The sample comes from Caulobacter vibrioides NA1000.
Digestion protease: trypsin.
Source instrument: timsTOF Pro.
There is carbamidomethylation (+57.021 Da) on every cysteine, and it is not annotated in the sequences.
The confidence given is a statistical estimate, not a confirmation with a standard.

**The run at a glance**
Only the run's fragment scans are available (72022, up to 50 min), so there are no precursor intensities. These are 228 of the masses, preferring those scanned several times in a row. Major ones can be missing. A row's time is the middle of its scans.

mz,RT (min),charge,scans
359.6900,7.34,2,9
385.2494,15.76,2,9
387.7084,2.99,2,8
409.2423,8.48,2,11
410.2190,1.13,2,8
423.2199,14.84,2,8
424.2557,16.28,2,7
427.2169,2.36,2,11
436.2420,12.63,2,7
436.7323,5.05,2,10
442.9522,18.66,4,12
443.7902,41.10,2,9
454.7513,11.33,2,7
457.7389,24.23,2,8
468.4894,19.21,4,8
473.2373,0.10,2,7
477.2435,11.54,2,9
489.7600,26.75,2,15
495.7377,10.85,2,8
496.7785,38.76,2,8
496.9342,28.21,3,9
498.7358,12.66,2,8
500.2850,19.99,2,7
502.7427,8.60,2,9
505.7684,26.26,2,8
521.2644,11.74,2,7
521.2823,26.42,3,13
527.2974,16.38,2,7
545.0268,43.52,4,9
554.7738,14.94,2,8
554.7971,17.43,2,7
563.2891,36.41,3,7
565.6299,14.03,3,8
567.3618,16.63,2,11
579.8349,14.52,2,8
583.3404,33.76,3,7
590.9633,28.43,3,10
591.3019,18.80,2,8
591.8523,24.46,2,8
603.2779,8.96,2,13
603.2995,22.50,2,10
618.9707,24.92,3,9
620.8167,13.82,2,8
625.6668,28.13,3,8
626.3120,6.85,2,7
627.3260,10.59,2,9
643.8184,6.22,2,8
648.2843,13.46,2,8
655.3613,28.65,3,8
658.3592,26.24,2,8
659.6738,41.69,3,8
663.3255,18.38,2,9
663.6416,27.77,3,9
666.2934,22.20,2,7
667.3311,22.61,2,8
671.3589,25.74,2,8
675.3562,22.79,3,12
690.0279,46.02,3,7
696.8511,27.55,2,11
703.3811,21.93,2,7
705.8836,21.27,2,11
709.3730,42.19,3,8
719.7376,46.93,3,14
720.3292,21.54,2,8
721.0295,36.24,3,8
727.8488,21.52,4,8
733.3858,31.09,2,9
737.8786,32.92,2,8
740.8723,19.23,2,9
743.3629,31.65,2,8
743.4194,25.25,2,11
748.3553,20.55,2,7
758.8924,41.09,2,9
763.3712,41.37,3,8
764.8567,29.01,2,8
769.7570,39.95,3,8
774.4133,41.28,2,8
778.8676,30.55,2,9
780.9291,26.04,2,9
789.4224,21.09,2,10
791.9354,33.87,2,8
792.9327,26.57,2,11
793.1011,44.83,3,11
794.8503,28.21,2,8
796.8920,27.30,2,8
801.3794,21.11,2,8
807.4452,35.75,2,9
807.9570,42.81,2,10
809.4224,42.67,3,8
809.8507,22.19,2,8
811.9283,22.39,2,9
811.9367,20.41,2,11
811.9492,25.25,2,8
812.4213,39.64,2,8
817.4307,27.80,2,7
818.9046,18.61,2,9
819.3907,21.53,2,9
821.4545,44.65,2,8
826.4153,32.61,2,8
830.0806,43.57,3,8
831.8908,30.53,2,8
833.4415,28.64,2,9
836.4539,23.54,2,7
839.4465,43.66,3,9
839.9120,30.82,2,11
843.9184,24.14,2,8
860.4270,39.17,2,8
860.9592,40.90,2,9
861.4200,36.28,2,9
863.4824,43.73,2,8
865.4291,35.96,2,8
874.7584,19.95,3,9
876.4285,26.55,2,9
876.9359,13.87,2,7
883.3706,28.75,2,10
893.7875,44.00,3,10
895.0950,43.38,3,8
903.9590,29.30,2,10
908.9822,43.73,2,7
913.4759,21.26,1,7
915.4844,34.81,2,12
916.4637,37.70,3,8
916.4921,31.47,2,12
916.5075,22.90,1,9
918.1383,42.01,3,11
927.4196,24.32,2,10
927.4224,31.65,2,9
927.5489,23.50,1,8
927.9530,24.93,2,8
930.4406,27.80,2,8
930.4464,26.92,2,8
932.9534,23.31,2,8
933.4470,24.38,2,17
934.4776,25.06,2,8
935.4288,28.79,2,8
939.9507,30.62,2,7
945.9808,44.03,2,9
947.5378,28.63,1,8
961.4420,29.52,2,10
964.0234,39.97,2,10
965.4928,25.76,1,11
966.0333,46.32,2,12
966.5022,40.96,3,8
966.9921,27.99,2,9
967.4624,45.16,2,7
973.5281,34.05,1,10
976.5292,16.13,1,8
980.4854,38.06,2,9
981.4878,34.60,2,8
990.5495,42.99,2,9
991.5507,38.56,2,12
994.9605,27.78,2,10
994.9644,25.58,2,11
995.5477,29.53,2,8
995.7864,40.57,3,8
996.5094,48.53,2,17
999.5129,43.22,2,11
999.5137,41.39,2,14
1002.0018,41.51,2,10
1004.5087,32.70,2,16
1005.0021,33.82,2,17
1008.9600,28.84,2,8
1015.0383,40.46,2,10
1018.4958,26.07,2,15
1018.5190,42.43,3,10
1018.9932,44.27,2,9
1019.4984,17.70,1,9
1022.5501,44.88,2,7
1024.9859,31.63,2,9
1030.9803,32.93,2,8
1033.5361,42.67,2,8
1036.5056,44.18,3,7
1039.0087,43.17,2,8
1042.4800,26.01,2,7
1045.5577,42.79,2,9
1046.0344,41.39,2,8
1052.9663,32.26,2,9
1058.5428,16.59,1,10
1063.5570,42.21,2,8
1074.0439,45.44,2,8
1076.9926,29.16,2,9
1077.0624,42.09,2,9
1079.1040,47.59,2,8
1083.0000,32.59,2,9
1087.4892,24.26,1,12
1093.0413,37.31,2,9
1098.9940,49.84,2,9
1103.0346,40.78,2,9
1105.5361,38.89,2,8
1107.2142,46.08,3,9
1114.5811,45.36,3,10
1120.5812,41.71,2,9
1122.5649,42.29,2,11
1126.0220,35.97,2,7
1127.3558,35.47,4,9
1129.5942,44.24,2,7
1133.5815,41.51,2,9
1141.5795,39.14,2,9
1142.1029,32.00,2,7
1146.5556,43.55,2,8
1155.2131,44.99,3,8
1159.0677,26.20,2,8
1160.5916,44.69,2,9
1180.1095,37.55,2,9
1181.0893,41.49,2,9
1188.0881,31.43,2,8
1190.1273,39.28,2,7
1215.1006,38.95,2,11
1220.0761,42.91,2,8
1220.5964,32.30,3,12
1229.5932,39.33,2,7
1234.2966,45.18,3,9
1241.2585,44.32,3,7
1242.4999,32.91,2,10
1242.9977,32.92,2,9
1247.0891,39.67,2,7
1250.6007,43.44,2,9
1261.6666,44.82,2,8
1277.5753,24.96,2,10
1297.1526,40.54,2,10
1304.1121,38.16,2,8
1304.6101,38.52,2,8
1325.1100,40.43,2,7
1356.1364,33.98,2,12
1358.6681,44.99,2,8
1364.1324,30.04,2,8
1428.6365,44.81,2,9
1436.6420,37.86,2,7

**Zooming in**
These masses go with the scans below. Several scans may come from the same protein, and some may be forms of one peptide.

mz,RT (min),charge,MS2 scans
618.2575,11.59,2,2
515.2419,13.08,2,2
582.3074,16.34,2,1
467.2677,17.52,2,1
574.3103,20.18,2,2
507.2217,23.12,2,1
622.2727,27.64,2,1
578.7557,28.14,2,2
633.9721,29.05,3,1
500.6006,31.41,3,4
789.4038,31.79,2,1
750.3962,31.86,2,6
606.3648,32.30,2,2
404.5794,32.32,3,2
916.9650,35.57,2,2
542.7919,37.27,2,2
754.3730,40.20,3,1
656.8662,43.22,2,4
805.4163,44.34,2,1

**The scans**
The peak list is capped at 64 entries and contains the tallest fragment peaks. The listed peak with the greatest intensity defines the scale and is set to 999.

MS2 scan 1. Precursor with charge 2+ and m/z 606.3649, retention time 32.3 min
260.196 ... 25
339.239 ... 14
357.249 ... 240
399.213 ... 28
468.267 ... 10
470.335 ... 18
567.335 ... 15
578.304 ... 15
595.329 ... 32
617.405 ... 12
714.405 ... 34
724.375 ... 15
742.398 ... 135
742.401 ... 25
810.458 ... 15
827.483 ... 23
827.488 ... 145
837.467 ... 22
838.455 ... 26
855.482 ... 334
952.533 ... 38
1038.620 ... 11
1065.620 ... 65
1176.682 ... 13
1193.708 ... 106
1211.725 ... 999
Likeliest peptide: QNRPVFIPLK (firm)
Annotation: 260.196 [y2], 357.249 [y3], 470.335 [y4], 617.405 [y5], 399.213 [b3], 595.329 [b5], 742.401 [b6], 855.482 [b7], 952.533 [b8], 1065.620 [b9], 339.239 [y3-H2O], 578.304 [b5-NH3], 837.467 [b7-H2O], 838.455 [b7-NH3], 567.335 [a5], 714.405 [a6], 827.488 [a7], 1211.725 [p]

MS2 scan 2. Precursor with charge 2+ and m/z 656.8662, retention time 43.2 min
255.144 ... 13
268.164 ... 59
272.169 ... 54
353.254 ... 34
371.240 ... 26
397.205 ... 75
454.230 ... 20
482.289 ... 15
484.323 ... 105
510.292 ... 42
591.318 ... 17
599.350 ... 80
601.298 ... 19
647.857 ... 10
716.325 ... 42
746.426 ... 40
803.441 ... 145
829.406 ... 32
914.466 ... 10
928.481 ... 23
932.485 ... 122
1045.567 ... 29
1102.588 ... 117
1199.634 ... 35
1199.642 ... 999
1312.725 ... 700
Likeliest peptide: IPGLEGFDIVPR (firm)
Annotation: 272.169 [y2], 371.240 [y3], 484.323 [y4], 599.350 [y5], 803.441 [y7], 932.485 [y8], 1045.567 [y9], 1102.588 [y10], 1199.642 [y11], 268.164 [b3], 510.292 [b5], 829.406 [b8], 255.144 [y2-NH3], 914.466 [y8-H2O], 591.318 [y11-H2O²⁺], 647.857 [p-H2O²⁺], 1312.725 [p], 397.205 [int(PGLE)], 454.230 [int(PGLEG)], 601.298 [int(PGLEGF)]

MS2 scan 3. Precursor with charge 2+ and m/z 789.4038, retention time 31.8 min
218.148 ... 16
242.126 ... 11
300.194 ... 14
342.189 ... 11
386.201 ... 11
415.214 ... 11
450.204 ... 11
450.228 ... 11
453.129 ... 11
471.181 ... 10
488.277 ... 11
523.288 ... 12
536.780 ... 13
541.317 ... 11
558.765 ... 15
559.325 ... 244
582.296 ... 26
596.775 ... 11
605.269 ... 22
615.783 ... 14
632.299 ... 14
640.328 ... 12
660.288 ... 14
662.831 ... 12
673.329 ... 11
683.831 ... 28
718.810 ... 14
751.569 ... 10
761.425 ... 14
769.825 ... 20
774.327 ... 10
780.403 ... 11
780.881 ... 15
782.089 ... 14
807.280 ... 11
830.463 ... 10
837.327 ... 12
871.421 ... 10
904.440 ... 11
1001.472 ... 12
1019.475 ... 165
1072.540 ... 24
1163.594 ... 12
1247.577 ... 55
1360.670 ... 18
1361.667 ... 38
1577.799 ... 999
Likeliest peptide: VISDFGERDPMLAK (firm)
Annotation: 218.148 [y2], 559.325 [y5], 830.463 [y7], 1163.594 [y10], 582.296 [y10²⁺], 300.194 [b3], 415.214 [b4], 904.440 [b8], 1019.475 [b9], 558.765 [b10²⁺], 1247.577 [b11], 1360.670 [b12], 1001.472 [b9-H2O], 615.783 [b11-NH3²⁺], 780.403 [p-H2O²⁺], 780.881 [p-NH3²⁺], 1577.799 [p]

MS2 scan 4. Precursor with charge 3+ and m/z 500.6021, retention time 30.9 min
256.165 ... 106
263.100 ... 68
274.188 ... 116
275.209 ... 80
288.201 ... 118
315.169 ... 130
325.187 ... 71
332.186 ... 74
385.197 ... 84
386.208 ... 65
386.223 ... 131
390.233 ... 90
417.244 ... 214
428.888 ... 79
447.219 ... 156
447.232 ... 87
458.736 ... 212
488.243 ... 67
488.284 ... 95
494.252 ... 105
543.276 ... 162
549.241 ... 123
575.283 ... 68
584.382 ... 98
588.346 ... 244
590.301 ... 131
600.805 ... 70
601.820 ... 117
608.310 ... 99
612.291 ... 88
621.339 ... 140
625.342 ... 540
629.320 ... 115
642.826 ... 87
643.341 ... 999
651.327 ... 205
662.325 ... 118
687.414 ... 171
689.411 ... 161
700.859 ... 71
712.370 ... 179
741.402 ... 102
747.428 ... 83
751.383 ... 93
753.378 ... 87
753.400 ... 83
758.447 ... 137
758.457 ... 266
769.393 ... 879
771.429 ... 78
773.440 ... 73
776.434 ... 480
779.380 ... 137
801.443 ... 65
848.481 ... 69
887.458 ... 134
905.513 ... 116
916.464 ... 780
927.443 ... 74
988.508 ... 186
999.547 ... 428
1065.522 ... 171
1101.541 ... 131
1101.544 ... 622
Likeliest peptide: VVTVNAFGSHAELR (firm)
Annotation: 288.201 [y2], 417.244 [y3], 488.284 [y4], 625.342 [y5], 712.370 [y6], 769.393 [y7], 385.197 [y7²⁺], 916.464 [y8], 458.736 [y8²⁺], 494.252 [y9²⁺], 1101.544 [y10], 600.805 [y11²⁺], 651.327 [y12²⁺], 700.859 [y13²⁺], 608.310 [y5-NH3], 751.383 [y7-H2O], 642.826 [y12-NH3²⁺]

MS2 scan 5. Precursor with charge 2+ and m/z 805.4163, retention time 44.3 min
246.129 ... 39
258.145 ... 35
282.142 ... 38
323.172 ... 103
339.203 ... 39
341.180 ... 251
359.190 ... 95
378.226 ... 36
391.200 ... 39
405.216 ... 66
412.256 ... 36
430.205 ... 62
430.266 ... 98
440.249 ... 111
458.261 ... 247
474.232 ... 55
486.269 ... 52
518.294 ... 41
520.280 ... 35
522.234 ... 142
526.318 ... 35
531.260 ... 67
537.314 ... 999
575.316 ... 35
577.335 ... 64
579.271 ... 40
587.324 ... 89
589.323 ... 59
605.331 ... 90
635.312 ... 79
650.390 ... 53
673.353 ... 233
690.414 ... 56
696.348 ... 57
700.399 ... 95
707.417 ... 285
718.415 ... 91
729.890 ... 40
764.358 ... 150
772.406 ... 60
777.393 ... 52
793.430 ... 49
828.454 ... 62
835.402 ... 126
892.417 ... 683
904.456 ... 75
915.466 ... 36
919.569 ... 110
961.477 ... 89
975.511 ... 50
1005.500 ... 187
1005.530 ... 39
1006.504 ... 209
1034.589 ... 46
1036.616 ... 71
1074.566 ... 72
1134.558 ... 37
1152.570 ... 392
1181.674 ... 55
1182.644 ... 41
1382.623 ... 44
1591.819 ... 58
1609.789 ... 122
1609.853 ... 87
Likeliest peptide: SLTGVFLGAEIMTDR (firm)
Annotation: 522.234 [y4], 635.312 [y5], 764.358 [y6], 835.402 [y7], 892.417 [y8], 1005.500 [y9], 1152.570 [y10], 359.190 [b4], 458.261 [b5], 605.331 [b6], 718.415 [b7], 975.511 [b10], 1134.558 [y10-H2O], 696.348 [y13-H2O²⁺], 341.180 [b4-H2O], 440.249 [b5-H2O], 587.324 [b6-H2O], 700.399 [b7-H2O], 828.454 [b9-H2O], 430.266 [a5], 577.335 [a6], 690.414 [a7], 258.145 [int(TGV)], 1006.504 [y9 M+1]
Probable co-eluting peptide: MLGQFDLVGIPPAPR/2 at m/z 805.94, with 537.314 [y5], 707.417 [y7], 904.456 [b8], 919.569 [y9], 961.477 [b9], 1074.566 [b10]

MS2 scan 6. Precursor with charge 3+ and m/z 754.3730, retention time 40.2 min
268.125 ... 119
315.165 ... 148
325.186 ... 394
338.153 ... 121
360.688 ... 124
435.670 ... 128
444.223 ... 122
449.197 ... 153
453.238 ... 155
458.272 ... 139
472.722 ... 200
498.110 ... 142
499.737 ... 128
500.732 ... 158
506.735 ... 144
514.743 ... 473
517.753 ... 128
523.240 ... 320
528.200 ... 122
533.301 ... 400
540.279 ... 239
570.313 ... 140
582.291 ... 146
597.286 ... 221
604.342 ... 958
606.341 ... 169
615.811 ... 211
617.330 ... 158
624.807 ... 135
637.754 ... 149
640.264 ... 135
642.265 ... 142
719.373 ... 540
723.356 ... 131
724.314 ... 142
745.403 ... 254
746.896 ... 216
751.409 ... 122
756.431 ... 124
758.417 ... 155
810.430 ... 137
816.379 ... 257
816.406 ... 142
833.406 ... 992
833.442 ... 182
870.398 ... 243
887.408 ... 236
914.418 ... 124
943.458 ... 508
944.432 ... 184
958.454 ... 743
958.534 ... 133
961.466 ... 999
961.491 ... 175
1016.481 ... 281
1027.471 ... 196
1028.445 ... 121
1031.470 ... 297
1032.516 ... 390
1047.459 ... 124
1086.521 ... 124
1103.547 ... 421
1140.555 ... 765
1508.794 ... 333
Likeliest peptide: NPIQMATMASIAAQNDAGSTLR (firm)
Annotation: 533.301 [y5], 604.342 [y6], 719.373 [y7], 833.406 [y8], 961.466 [y9], 1032.516 [y10], 1103.547 [y11], 325.186 [b3], 453.238 [b4], 887.408 [b8], 958.454 [b9], 458.272 [y4-H2O], 816.379 [y8-NH3], 943.458 [y9-H2O], 944.432 [y9-NH3], 472.722 [y9-NH3²⁺], 1086.521 [y11-NH3], 1016.481 [y20-H2O²⁺], 870.398 [b8-NH3], 1027.471 [b10-H2O], 1028.445 [b10-NH3], 1140.555 [b11-H2O], 444.223 [int(IQMA)]

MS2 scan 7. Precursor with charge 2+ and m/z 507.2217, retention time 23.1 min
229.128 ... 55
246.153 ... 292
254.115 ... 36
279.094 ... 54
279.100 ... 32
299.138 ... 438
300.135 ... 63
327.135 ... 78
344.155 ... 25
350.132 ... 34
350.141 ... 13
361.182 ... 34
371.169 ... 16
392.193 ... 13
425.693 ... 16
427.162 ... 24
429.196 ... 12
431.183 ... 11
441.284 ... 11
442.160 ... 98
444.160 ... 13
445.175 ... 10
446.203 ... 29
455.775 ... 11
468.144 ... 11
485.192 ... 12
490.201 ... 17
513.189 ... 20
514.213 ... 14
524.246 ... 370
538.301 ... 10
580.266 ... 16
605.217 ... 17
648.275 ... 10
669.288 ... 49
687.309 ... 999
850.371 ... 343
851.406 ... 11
Likeliest peptide: YYYYDAR (firm)
Annotation: 246.153 [y2], 361.182 [y3], 524.246 [y4], 687.309 [y5], 344.155 [y5²⁺], 850.371 [y6], 425.693 [y6²⁺], 327.135 [b2], 490.201 [b3], 229.128 [y2-NH3], 254.115 [y4-NH3²⁺], 669.288 [y5-H2O], 299.138 [a2], 279.100 [int(YD)], 350.132 [int(YDA)], 442.160 [int(YYD)]

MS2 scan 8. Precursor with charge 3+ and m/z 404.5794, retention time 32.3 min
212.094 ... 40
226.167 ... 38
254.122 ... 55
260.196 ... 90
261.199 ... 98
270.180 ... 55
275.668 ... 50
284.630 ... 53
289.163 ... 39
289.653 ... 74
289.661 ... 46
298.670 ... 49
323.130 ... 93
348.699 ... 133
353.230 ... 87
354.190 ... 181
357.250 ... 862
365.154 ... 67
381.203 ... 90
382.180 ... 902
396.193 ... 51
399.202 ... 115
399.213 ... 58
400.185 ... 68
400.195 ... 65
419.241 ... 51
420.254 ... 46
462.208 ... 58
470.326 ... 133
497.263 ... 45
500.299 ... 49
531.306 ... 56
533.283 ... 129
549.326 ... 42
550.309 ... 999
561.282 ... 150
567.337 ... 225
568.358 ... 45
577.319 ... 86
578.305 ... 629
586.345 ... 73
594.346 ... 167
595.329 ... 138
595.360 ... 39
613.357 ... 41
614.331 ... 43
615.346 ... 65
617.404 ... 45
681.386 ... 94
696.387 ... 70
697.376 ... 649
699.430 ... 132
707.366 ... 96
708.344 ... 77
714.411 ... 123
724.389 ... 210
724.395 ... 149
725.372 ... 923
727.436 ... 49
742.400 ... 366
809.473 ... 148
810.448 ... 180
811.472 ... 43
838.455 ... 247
Same neutral mass as scan 1, at another charge and at about the same time. The peaks in common include that scan's b3, b5, b6, y2, y3, y4 and y5.
Likeliest peptide: QNRPVFIPLK (firm)
Annotation: 260.196 [y2], 357.250 [y3], 470.326 [y4], 617.404 [y5], 399.213 [b3], 595.329 [b5], 742.400 [b6], 381.203 [b3-H2O], 382.180 [b3-NH3], 577.319 [b5-H2O], 578.305 [b5-NH3], 289.163 [b5-H2O²⁺], 289.653 [b5-NH3²⁺], 724.389 [b6-H2O], 725.372 [b6-NH3], 838.455 [b7-NH3], 419.241 [b7-H2O²⁺], 567.337 [a5], 353.230 [int(RPV)], 500.299 [int(RPVF)]

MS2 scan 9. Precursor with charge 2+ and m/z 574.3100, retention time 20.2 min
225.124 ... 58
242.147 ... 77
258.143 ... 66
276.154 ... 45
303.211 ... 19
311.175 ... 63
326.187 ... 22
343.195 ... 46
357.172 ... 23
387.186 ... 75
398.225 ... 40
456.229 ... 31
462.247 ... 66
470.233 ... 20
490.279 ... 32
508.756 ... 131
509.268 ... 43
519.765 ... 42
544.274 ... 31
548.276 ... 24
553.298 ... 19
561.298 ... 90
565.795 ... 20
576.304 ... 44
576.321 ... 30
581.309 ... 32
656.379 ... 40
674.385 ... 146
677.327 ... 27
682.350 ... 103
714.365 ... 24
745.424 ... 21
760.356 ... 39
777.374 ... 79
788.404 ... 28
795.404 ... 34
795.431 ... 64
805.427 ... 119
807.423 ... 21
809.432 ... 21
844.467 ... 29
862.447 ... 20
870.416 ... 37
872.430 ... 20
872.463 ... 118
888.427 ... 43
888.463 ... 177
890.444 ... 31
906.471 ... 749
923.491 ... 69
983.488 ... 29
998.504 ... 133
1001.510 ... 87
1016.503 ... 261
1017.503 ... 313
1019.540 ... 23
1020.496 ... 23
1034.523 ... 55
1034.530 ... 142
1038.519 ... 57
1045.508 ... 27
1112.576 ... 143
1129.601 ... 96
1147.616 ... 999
Likeliest peptide: LQTMLREEK (firm)
Annotation: 276.154 [y2], 561.298 [y4], 674.385 [y5], 805.427 [y6], 906.471 [y7], 1034.530 [y8], 242.147 [b2], 343.195 [b3], 872.463 [b7], 1001.510 [b8], 258.143 [y2-H2O], 387.186 [y3-H2O], 544.274 [y4-NH3], 656.379 [y5-H2O], 788.404 [y6-NH3], 888.463 [y7-H2O], 1016.503 [y8-H2O], 1017.503 [y8-NH3], 508.756 [y8-H2O²⁺], 225.124 [b2-NH3], 456.229 [b4-H2O], 983.488 [b8-H2O], 844.467 [a7], 565.795 [p-NH3²⁺], 1147.616 [p]

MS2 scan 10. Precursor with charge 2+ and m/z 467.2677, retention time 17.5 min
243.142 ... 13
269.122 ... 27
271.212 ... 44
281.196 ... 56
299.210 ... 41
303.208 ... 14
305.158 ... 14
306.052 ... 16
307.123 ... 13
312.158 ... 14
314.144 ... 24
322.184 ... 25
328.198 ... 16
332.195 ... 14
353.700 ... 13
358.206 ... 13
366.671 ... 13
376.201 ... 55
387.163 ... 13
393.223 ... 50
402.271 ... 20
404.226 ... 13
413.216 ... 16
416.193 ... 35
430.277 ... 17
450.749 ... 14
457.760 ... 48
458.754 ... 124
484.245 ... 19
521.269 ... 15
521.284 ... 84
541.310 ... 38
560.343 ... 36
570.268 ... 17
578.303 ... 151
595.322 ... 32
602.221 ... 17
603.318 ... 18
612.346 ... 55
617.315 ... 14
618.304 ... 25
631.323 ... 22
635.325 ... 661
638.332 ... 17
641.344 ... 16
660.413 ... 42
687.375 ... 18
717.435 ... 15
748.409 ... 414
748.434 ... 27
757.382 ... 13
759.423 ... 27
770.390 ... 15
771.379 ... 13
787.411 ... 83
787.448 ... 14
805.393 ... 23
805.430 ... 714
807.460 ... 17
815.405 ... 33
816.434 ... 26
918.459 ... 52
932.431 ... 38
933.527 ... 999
Likeliest peptide: KGIGGQAFR (firm)
Annotation: 322.184 [y2], 393.223 [y3], 521.284 [y4], 578.303 [y5], 635.325 [y6], 748.409 [y7], 805.430 [y8], 299.210 [b3], 541.310 [b6], 612.346 [b7], 759.423 [b8], 305.158 [y2-NH3], 376.201 [y3-NH3], 618.304 [y6-NH3], 281.196 [b3-H2O], 595.322 [b7-NH3], 271.212 [a3], 458.754 [p-NH3²⁺], 933.527 [p], 314.144 [int(GGQA)]

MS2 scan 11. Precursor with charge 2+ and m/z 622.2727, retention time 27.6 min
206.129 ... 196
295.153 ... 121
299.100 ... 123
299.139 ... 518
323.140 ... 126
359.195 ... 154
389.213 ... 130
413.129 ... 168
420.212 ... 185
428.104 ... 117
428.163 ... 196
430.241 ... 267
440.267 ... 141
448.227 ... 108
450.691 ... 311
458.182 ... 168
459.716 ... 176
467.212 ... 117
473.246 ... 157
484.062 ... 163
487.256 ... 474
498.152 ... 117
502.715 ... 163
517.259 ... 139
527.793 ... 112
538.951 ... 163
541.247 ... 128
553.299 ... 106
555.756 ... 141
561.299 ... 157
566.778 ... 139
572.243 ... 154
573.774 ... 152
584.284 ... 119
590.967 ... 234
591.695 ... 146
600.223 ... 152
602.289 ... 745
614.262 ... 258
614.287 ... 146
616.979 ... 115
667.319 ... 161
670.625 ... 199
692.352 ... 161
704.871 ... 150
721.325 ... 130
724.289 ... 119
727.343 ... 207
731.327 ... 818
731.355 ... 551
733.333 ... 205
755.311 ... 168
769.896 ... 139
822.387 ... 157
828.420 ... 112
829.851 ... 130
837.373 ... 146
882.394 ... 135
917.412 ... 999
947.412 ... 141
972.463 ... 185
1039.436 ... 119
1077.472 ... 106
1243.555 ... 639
Likeliest peptide: YYWEDGAPRS (firm)
Annotation: 430.241 [y4], 487.256 [y5], 602.289 [y6], 731.327 [y7], 917.412 [y8], 584.284 [y6-H2O], 450.691 [y8-NH3²⁺], 299.139 [a2]

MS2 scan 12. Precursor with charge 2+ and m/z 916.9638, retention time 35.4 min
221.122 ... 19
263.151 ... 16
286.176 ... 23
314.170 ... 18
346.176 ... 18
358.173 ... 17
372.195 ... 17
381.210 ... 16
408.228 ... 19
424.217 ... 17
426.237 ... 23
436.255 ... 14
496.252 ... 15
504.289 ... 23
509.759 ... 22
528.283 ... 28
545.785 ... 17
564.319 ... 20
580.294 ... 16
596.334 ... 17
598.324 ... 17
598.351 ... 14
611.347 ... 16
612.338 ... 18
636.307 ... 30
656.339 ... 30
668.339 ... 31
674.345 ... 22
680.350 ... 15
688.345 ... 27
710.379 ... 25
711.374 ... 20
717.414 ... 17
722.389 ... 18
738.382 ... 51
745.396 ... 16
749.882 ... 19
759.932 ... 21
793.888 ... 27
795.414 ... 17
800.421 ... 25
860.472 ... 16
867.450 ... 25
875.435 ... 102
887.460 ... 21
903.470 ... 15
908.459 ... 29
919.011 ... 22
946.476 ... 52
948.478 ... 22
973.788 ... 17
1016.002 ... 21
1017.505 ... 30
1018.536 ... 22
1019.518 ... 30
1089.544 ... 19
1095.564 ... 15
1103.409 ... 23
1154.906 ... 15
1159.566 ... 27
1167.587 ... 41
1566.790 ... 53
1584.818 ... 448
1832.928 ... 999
Likeliest peptide: TFPLSQAAAAHAYIESR (firm)
Annotation: 738.382 [y6], 875.435 [y7], 946.476 [y8], 1017.505 [y9], 1159.566 [y11], 580.294 [y11²⁺], 1584.818 [y15], 346.176 [b3], 674.345 [b6], 745.396 [b7], 887.460 [b9], 1095.564 [b11], 1566.790 [y15-H2O], 528.283 [b5-H2O], 656.339 [b6-H2O], 908.459 [p-NH3²⁺], 1832.928 [p], 358.173 [int(SQAA)], 426.237 [int(PLSQ)]

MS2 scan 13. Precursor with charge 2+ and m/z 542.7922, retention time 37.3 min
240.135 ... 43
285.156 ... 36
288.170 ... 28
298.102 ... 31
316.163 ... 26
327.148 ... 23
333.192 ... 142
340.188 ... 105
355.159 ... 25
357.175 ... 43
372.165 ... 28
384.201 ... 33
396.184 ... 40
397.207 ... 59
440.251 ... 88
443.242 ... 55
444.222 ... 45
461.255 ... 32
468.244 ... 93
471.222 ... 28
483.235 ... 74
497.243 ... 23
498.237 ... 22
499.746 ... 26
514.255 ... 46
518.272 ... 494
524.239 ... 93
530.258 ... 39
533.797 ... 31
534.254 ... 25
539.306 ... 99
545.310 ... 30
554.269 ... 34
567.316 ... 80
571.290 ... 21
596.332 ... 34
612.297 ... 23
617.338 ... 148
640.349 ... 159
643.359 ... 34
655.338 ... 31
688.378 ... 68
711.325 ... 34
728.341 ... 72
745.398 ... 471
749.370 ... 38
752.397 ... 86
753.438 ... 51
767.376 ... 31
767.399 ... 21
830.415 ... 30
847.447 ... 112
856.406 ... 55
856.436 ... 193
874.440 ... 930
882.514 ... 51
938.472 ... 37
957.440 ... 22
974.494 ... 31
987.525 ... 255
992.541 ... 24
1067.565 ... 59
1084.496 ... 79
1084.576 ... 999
Likeliest peptide: PIEGAVGQWK (firm)
Annotation: 333.192 [y2], 461.255 [y3], 518.272 [y4], 617.338 [y5], 688.378 [y6], 745.398 [y7], 874.440 [y8], 987.525 [y9], 340.188 [b3], 397.207 [b4], 468.244 [b5], 567.316 [b6], 752.397 [b8], 938.472 [b9], 316.163 [y2-NH3], 443.242 [y3-H2O], 444.222 [y3-NH3], 856.436 [y8-H2O], 440.251 [a5], 1084.576 [p], 285.156 [int(VGQ)], 357.175 [int(EGAV)], 372.165 [int(GQW)]

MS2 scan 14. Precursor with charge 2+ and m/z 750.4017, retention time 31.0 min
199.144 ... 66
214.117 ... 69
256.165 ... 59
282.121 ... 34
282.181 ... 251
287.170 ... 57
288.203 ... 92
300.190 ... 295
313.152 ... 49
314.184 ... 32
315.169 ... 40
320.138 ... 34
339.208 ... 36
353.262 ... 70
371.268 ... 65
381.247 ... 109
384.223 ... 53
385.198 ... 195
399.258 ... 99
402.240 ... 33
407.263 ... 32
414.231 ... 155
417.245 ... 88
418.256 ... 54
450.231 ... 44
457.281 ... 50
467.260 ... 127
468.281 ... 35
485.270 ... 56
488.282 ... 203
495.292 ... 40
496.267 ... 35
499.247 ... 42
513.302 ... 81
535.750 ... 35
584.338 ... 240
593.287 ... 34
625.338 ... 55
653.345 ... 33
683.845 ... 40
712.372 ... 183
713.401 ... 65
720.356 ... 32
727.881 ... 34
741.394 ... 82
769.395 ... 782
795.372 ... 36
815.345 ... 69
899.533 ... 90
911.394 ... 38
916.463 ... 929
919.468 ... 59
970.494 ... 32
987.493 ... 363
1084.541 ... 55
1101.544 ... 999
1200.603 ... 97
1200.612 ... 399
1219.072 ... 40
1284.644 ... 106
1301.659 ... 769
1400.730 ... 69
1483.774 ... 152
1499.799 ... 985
The same neutral mass as scan 4, at another charge and at about the same time. The peaks in common include scan 4's y3, y4, y5, y6, y7, y7²⁺, y8 and y10.
Likeliest peptide: VVTVNAFGSHAELR (firm)
Annotation: 288.203 [y2], 417.245 [y3], 488.282 [y4], 625.338 [y5], 712.372 [y6], 769.395 [y7], 385.198 [y7²⁺], 916.463 [y8], 987.493 [y9], 1101.544 [y10], 1200.612 [y11], 1301.659 [y12], 1400.730 [y13], 199.144 [b2], 300.190 [b3], 399.258 [b4], 513.302 [b5], 584.338 [b6], 1284.644 [y12-NH3], 282.181 [b3-H2O], 381.247 [b4-H2O], 495.292 [b5-H2O], 713.401 [b7-H2O], 741.394 [p-H2O²⁺], 1499.799 [p], 214.117 [int(VN)], 282.121 [int(GSH)], 414.231 [int(VTVN)]

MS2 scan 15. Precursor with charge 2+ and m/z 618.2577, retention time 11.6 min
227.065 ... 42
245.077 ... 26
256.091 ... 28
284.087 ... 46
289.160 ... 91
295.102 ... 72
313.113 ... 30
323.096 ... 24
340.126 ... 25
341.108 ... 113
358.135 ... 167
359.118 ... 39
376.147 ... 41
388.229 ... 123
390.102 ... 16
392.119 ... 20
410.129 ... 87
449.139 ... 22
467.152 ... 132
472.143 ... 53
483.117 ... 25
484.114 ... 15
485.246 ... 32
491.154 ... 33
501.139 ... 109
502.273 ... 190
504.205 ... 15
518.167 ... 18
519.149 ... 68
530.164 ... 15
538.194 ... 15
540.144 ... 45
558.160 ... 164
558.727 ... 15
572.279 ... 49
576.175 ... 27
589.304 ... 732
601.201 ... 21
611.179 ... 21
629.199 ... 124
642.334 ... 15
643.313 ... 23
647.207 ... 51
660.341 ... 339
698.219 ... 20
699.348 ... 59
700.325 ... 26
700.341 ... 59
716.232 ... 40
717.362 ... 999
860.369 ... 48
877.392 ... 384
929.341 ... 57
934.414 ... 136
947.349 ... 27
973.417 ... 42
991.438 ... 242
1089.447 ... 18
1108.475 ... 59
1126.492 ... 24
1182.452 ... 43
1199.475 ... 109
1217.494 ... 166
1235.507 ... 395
Likeliest peptide: EDGGCGASNVNR (firm)
Annotation: 289.160 [y2], 388.229 [y3], 502.273 [y4], 589.304 [y5], 660.341 [y6], 717.362 [y7], 877.392 [y8], 934.414 [y9], 991.438 [y10], 245.077 [b2], 359.118 [b4], 519.149 [b5], 576.175 [b6], 647.207 [b7], 947.349 [b10], 485.246 [y4-NH3], 572.279 [y5-NH3], 642.334 [y6-H2O], 643.313 [y6-NH3], 699.348 [y7-H2O], 700.341 [y7-NH3], 860.369 [y8-NH3], 973.417 [y10-H2O], 227.065 [b2-H2O], 284.087 [b3-H2O], 341.108 [b4-H2O], 501.139 [b5-H2O], 558.160 [b6-H2O], 629.199 [b7-H2O], 716.232 [b8-H2O], 929.341 [b10-H2O], 491.154 [a5], 1235.507 [p]

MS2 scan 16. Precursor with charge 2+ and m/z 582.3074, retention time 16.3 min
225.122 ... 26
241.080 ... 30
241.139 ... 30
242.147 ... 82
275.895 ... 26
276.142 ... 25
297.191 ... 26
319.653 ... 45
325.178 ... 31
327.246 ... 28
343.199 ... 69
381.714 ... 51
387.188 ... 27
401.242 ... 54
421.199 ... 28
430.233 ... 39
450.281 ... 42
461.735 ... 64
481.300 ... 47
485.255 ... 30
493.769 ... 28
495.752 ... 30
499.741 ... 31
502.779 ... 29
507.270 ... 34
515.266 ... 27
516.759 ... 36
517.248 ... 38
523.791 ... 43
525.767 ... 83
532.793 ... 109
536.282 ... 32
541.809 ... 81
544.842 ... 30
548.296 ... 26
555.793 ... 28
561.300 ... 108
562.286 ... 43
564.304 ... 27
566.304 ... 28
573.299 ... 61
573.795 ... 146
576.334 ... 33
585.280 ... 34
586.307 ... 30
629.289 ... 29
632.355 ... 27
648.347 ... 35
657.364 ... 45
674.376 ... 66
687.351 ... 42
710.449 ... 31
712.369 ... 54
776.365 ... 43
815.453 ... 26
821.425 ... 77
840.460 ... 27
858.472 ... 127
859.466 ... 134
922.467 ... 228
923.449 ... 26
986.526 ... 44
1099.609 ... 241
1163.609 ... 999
Compared with scan 9, this peptide measures about 15.99 Da heavier. The peaks in common include scan 9's b2, b3, y4 and y5. Shifted by that mass: that scan's y6 to 821.425, y7 to 922.467.
Likeliest peptide: LQTM(+15.99)LREEK (firm)
Annotation: 561.300 [y4], 674.376 [y5], 821.425 [y6], 922.467 [y7], 461.735 [y7²⁺], 525.767 [y8²⁺], 242.147 [b2], 343.199 [b3], 387.188 [y3-H2O], 657.364 [y5-NH3], 858.472 [y7-CH4SO], 986.526 [y8-CH4SO], 493.769 [y8-CH4SO²⁺], 516.759 [y8-H2O²⁺], 517.248 [y8-NH3²⁺], 225.122 [b2-NH3], 573.299 [p-H2O²⁺], 573.795 [p-NH3²⁺], 1163.609 [p]

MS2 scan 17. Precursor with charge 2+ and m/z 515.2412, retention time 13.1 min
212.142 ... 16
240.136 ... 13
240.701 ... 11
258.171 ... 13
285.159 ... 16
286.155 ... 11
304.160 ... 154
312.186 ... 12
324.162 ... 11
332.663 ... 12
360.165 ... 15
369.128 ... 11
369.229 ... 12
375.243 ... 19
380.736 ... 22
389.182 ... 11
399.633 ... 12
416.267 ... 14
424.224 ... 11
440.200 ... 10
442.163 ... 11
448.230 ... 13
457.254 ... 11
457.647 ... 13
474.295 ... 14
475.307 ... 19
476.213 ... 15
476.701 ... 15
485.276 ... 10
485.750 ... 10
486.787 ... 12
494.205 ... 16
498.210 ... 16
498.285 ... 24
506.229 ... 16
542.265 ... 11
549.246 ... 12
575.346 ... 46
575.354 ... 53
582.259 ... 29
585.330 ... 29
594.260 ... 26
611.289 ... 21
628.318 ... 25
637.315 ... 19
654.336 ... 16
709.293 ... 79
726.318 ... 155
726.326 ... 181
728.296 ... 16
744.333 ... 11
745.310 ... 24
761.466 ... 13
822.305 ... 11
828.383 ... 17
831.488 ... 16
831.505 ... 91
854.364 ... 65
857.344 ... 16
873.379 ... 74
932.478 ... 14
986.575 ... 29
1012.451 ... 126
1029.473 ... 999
Likeliest peptide: RQYYDER (firm)
Annotation: 304.160 [y2], 582.259 [y4], 745.310 [y5], 873.379 [y6], 448.230 [b3], 611.289 [b4], 726.318 [b5], 286.155 [y2-H2O], 728.296 [y5-NH3], 594.260 [b4-NH3], 709.293 [b5-NH3], 506.229 [p-H2O²⁺], 1029.473 [p], 442.163 [int(YYD)]

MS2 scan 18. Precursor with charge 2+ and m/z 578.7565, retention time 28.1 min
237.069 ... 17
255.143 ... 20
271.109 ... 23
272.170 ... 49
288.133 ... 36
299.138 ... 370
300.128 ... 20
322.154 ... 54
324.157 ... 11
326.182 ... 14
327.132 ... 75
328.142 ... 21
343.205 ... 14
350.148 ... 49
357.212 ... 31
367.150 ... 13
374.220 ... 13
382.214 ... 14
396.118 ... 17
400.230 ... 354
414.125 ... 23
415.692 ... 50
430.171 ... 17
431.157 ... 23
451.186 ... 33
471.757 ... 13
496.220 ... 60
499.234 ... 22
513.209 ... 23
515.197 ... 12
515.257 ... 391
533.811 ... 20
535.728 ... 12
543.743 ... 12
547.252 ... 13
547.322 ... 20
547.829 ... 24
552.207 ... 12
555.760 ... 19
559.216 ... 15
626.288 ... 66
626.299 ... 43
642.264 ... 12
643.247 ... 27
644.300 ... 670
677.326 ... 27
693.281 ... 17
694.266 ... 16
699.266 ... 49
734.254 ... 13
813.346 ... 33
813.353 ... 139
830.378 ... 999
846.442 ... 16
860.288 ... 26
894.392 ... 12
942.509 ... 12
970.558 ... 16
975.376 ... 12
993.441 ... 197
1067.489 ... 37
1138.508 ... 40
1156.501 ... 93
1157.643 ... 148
Compared with scan 11, the neutral mass is about 87.03 Da lighter. Moved by the same mass: that scan's y4 to 343.205 (y3 here), y5 to 400.230 (y4 here), y6 to 515.257 (y5 here), y7 to 644.300 (y6 here), y8 to 830.378 (y7 here).
Likeliest peptide: YYWEDGAPR (firm)
Annotation: 272.170 [y2], 343.205 [y3], 400.230 [y4], 515.257 [y5], 644.300 [y6], 830.378 [y7], 415.692 [y7²⁺], 993.441 [y8], 327.132 [b2], 513.209 [b3], 255.143 [y2-NH3], 326.182 [y3-NH3], 626.288 [y6-H2O], 813.353 [y7-NH3], 299.138 [a2], 1156.501 [p], 322.154 [int(YW-CO)], 350.148 [int(YW)], 431.157 [int(WED)]

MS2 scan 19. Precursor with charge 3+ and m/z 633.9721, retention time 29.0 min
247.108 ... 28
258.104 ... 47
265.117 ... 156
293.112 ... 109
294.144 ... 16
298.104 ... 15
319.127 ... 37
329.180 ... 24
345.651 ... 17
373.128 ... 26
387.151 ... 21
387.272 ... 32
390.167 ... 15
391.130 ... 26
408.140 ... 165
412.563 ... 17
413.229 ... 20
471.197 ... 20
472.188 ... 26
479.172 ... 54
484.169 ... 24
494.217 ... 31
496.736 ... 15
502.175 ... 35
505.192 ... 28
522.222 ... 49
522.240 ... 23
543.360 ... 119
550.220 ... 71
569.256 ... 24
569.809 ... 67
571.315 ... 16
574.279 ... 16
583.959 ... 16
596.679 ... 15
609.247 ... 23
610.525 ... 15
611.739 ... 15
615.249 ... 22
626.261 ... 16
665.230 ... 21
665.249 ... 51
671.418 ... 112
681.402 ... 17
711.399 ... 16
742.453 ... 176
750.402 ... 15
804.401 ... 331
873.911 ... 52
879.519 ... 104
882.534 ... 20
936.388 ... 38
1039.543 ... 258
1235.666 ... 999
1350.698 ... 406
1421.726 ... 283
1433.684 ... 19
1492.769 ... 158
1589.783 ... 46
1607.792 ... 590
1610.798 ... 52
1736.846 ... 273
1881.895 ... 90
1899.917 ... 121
Likeliest peptide: YEDAADPVCHAQGVVIR (firm)
Annotation: 387.272 [y3], 543.360 [y5], 671.418 [y6], 742.453 [y7], 879.519 [y8], 1039.543 [y9], 569.809 [y10²⁺], 1235.666 [y11], 1350.698 [y12], 1421.726 [y13], 1492.769 [y14], 1607.792 [y15], 804.401 [y15²⁺], 1736.846 [y16], 293.112 [b2], 408.140 [b3], 479.172 [b4], 550.220 [b5], 665.249 [b6], 615.249 [b11²⁺], 1589.783 [y15-H2O], 265.117 [a2], 522.222 [a5], 387.151 [int(EDAA)], 472.188 [int(DPVC)], 494.217 [int(PVCH)]

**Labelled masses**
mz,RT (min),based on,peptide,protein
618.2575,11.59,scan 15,EDGGCGASNVNR,Outer membrane protein (A0A0H3CC64)
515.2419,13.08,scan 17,RQYYDER,Outer membrane protein (A0A0H3CC64)
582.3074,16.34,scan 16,LQTM(+15.99)LREEK,rsaD
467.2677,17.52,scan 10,KGIGGQAFR,rsaD
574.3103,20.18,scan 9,LQTMLREEK,rsaD
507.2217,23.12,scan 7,YYYYDAR,Outer membrane protein (A0A0H3CC64)
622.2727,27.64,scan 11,YYWEDGAPRS,Outer membrane protein (A0A0H3CC64)
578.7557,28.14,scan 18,YYWEDGAPR,Outer membrane protein (A0A0H3CC64)
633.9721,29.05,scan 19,YEDAADPVCHAQGVVIR,Quinone oxidoreductase (A0A0H3C737)
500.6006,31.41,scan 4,VVTVNAFGSHAELR,Quinone oxidoreductase (A0A0H3C737)
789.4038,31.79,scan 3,VISDFGERDPMLAK,rsaD
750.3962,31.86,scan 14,VVTVNAFGSHAELR,Quinone oxidoreductase (A0A0H3C737)
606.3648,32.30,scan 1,QNRPVFIPLK,DegP/HtrA-family serine protease (A0A0H3CA51)
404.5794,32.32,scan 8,QNRPVFIPLK,DegP/HtrA-family serine protease (A0A0H3CA51)
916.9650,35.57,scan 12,TFPLSQAAAAHAYIESR,Quinone oxidoreductase (A0A0H3C737)
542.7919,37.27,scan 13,PIEGAVGQWK,rsaD
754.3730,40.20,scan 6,NPIQMATMASIAAQNDAGSTLR,rsaD
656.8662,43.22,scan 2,IPGLEGFDIVPR,DegP/HtrA-family serine protease (A0A0H3CA51)
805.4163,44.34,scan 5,SLTGVFLGAEIMTDR,Quinone oxidoreductase (A0A0H3C737)

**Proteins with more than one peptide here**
- Scans 1, 2 and 8: 2 peptides of DegP/HtrA-family serine protease (CCNA_02846, A0A0H3CA51). These scans cover residues 88-99 and 518-527 of its 530 residues.
- Scans 3, 6, 9, 10, 13 and 16: 5 peptides of Type I protein secretion ATP-binding protein RsaD (rsaD, A0A0H3C5F7). These scans cover residues 112-120, 180-201, 286-295, 307-315 and 542-555 of its 578 residues.
- Scans 4, 5, 12, 14 and 19: 4 peptides of Quinone oxidoreductase (CCNA_01640, A0A0H3C737). These scans cover residues 17-33, 83-96, 256-270 and 294-310 of its 320 residues.
- Scans 7, 11, 15, 17 and 18: 5 peptides of Outer membrane protein (CCNA_03669, A0A0H3CC64). These scans cover residues 73-91, 95-101 and 105-114 of its 114 residues.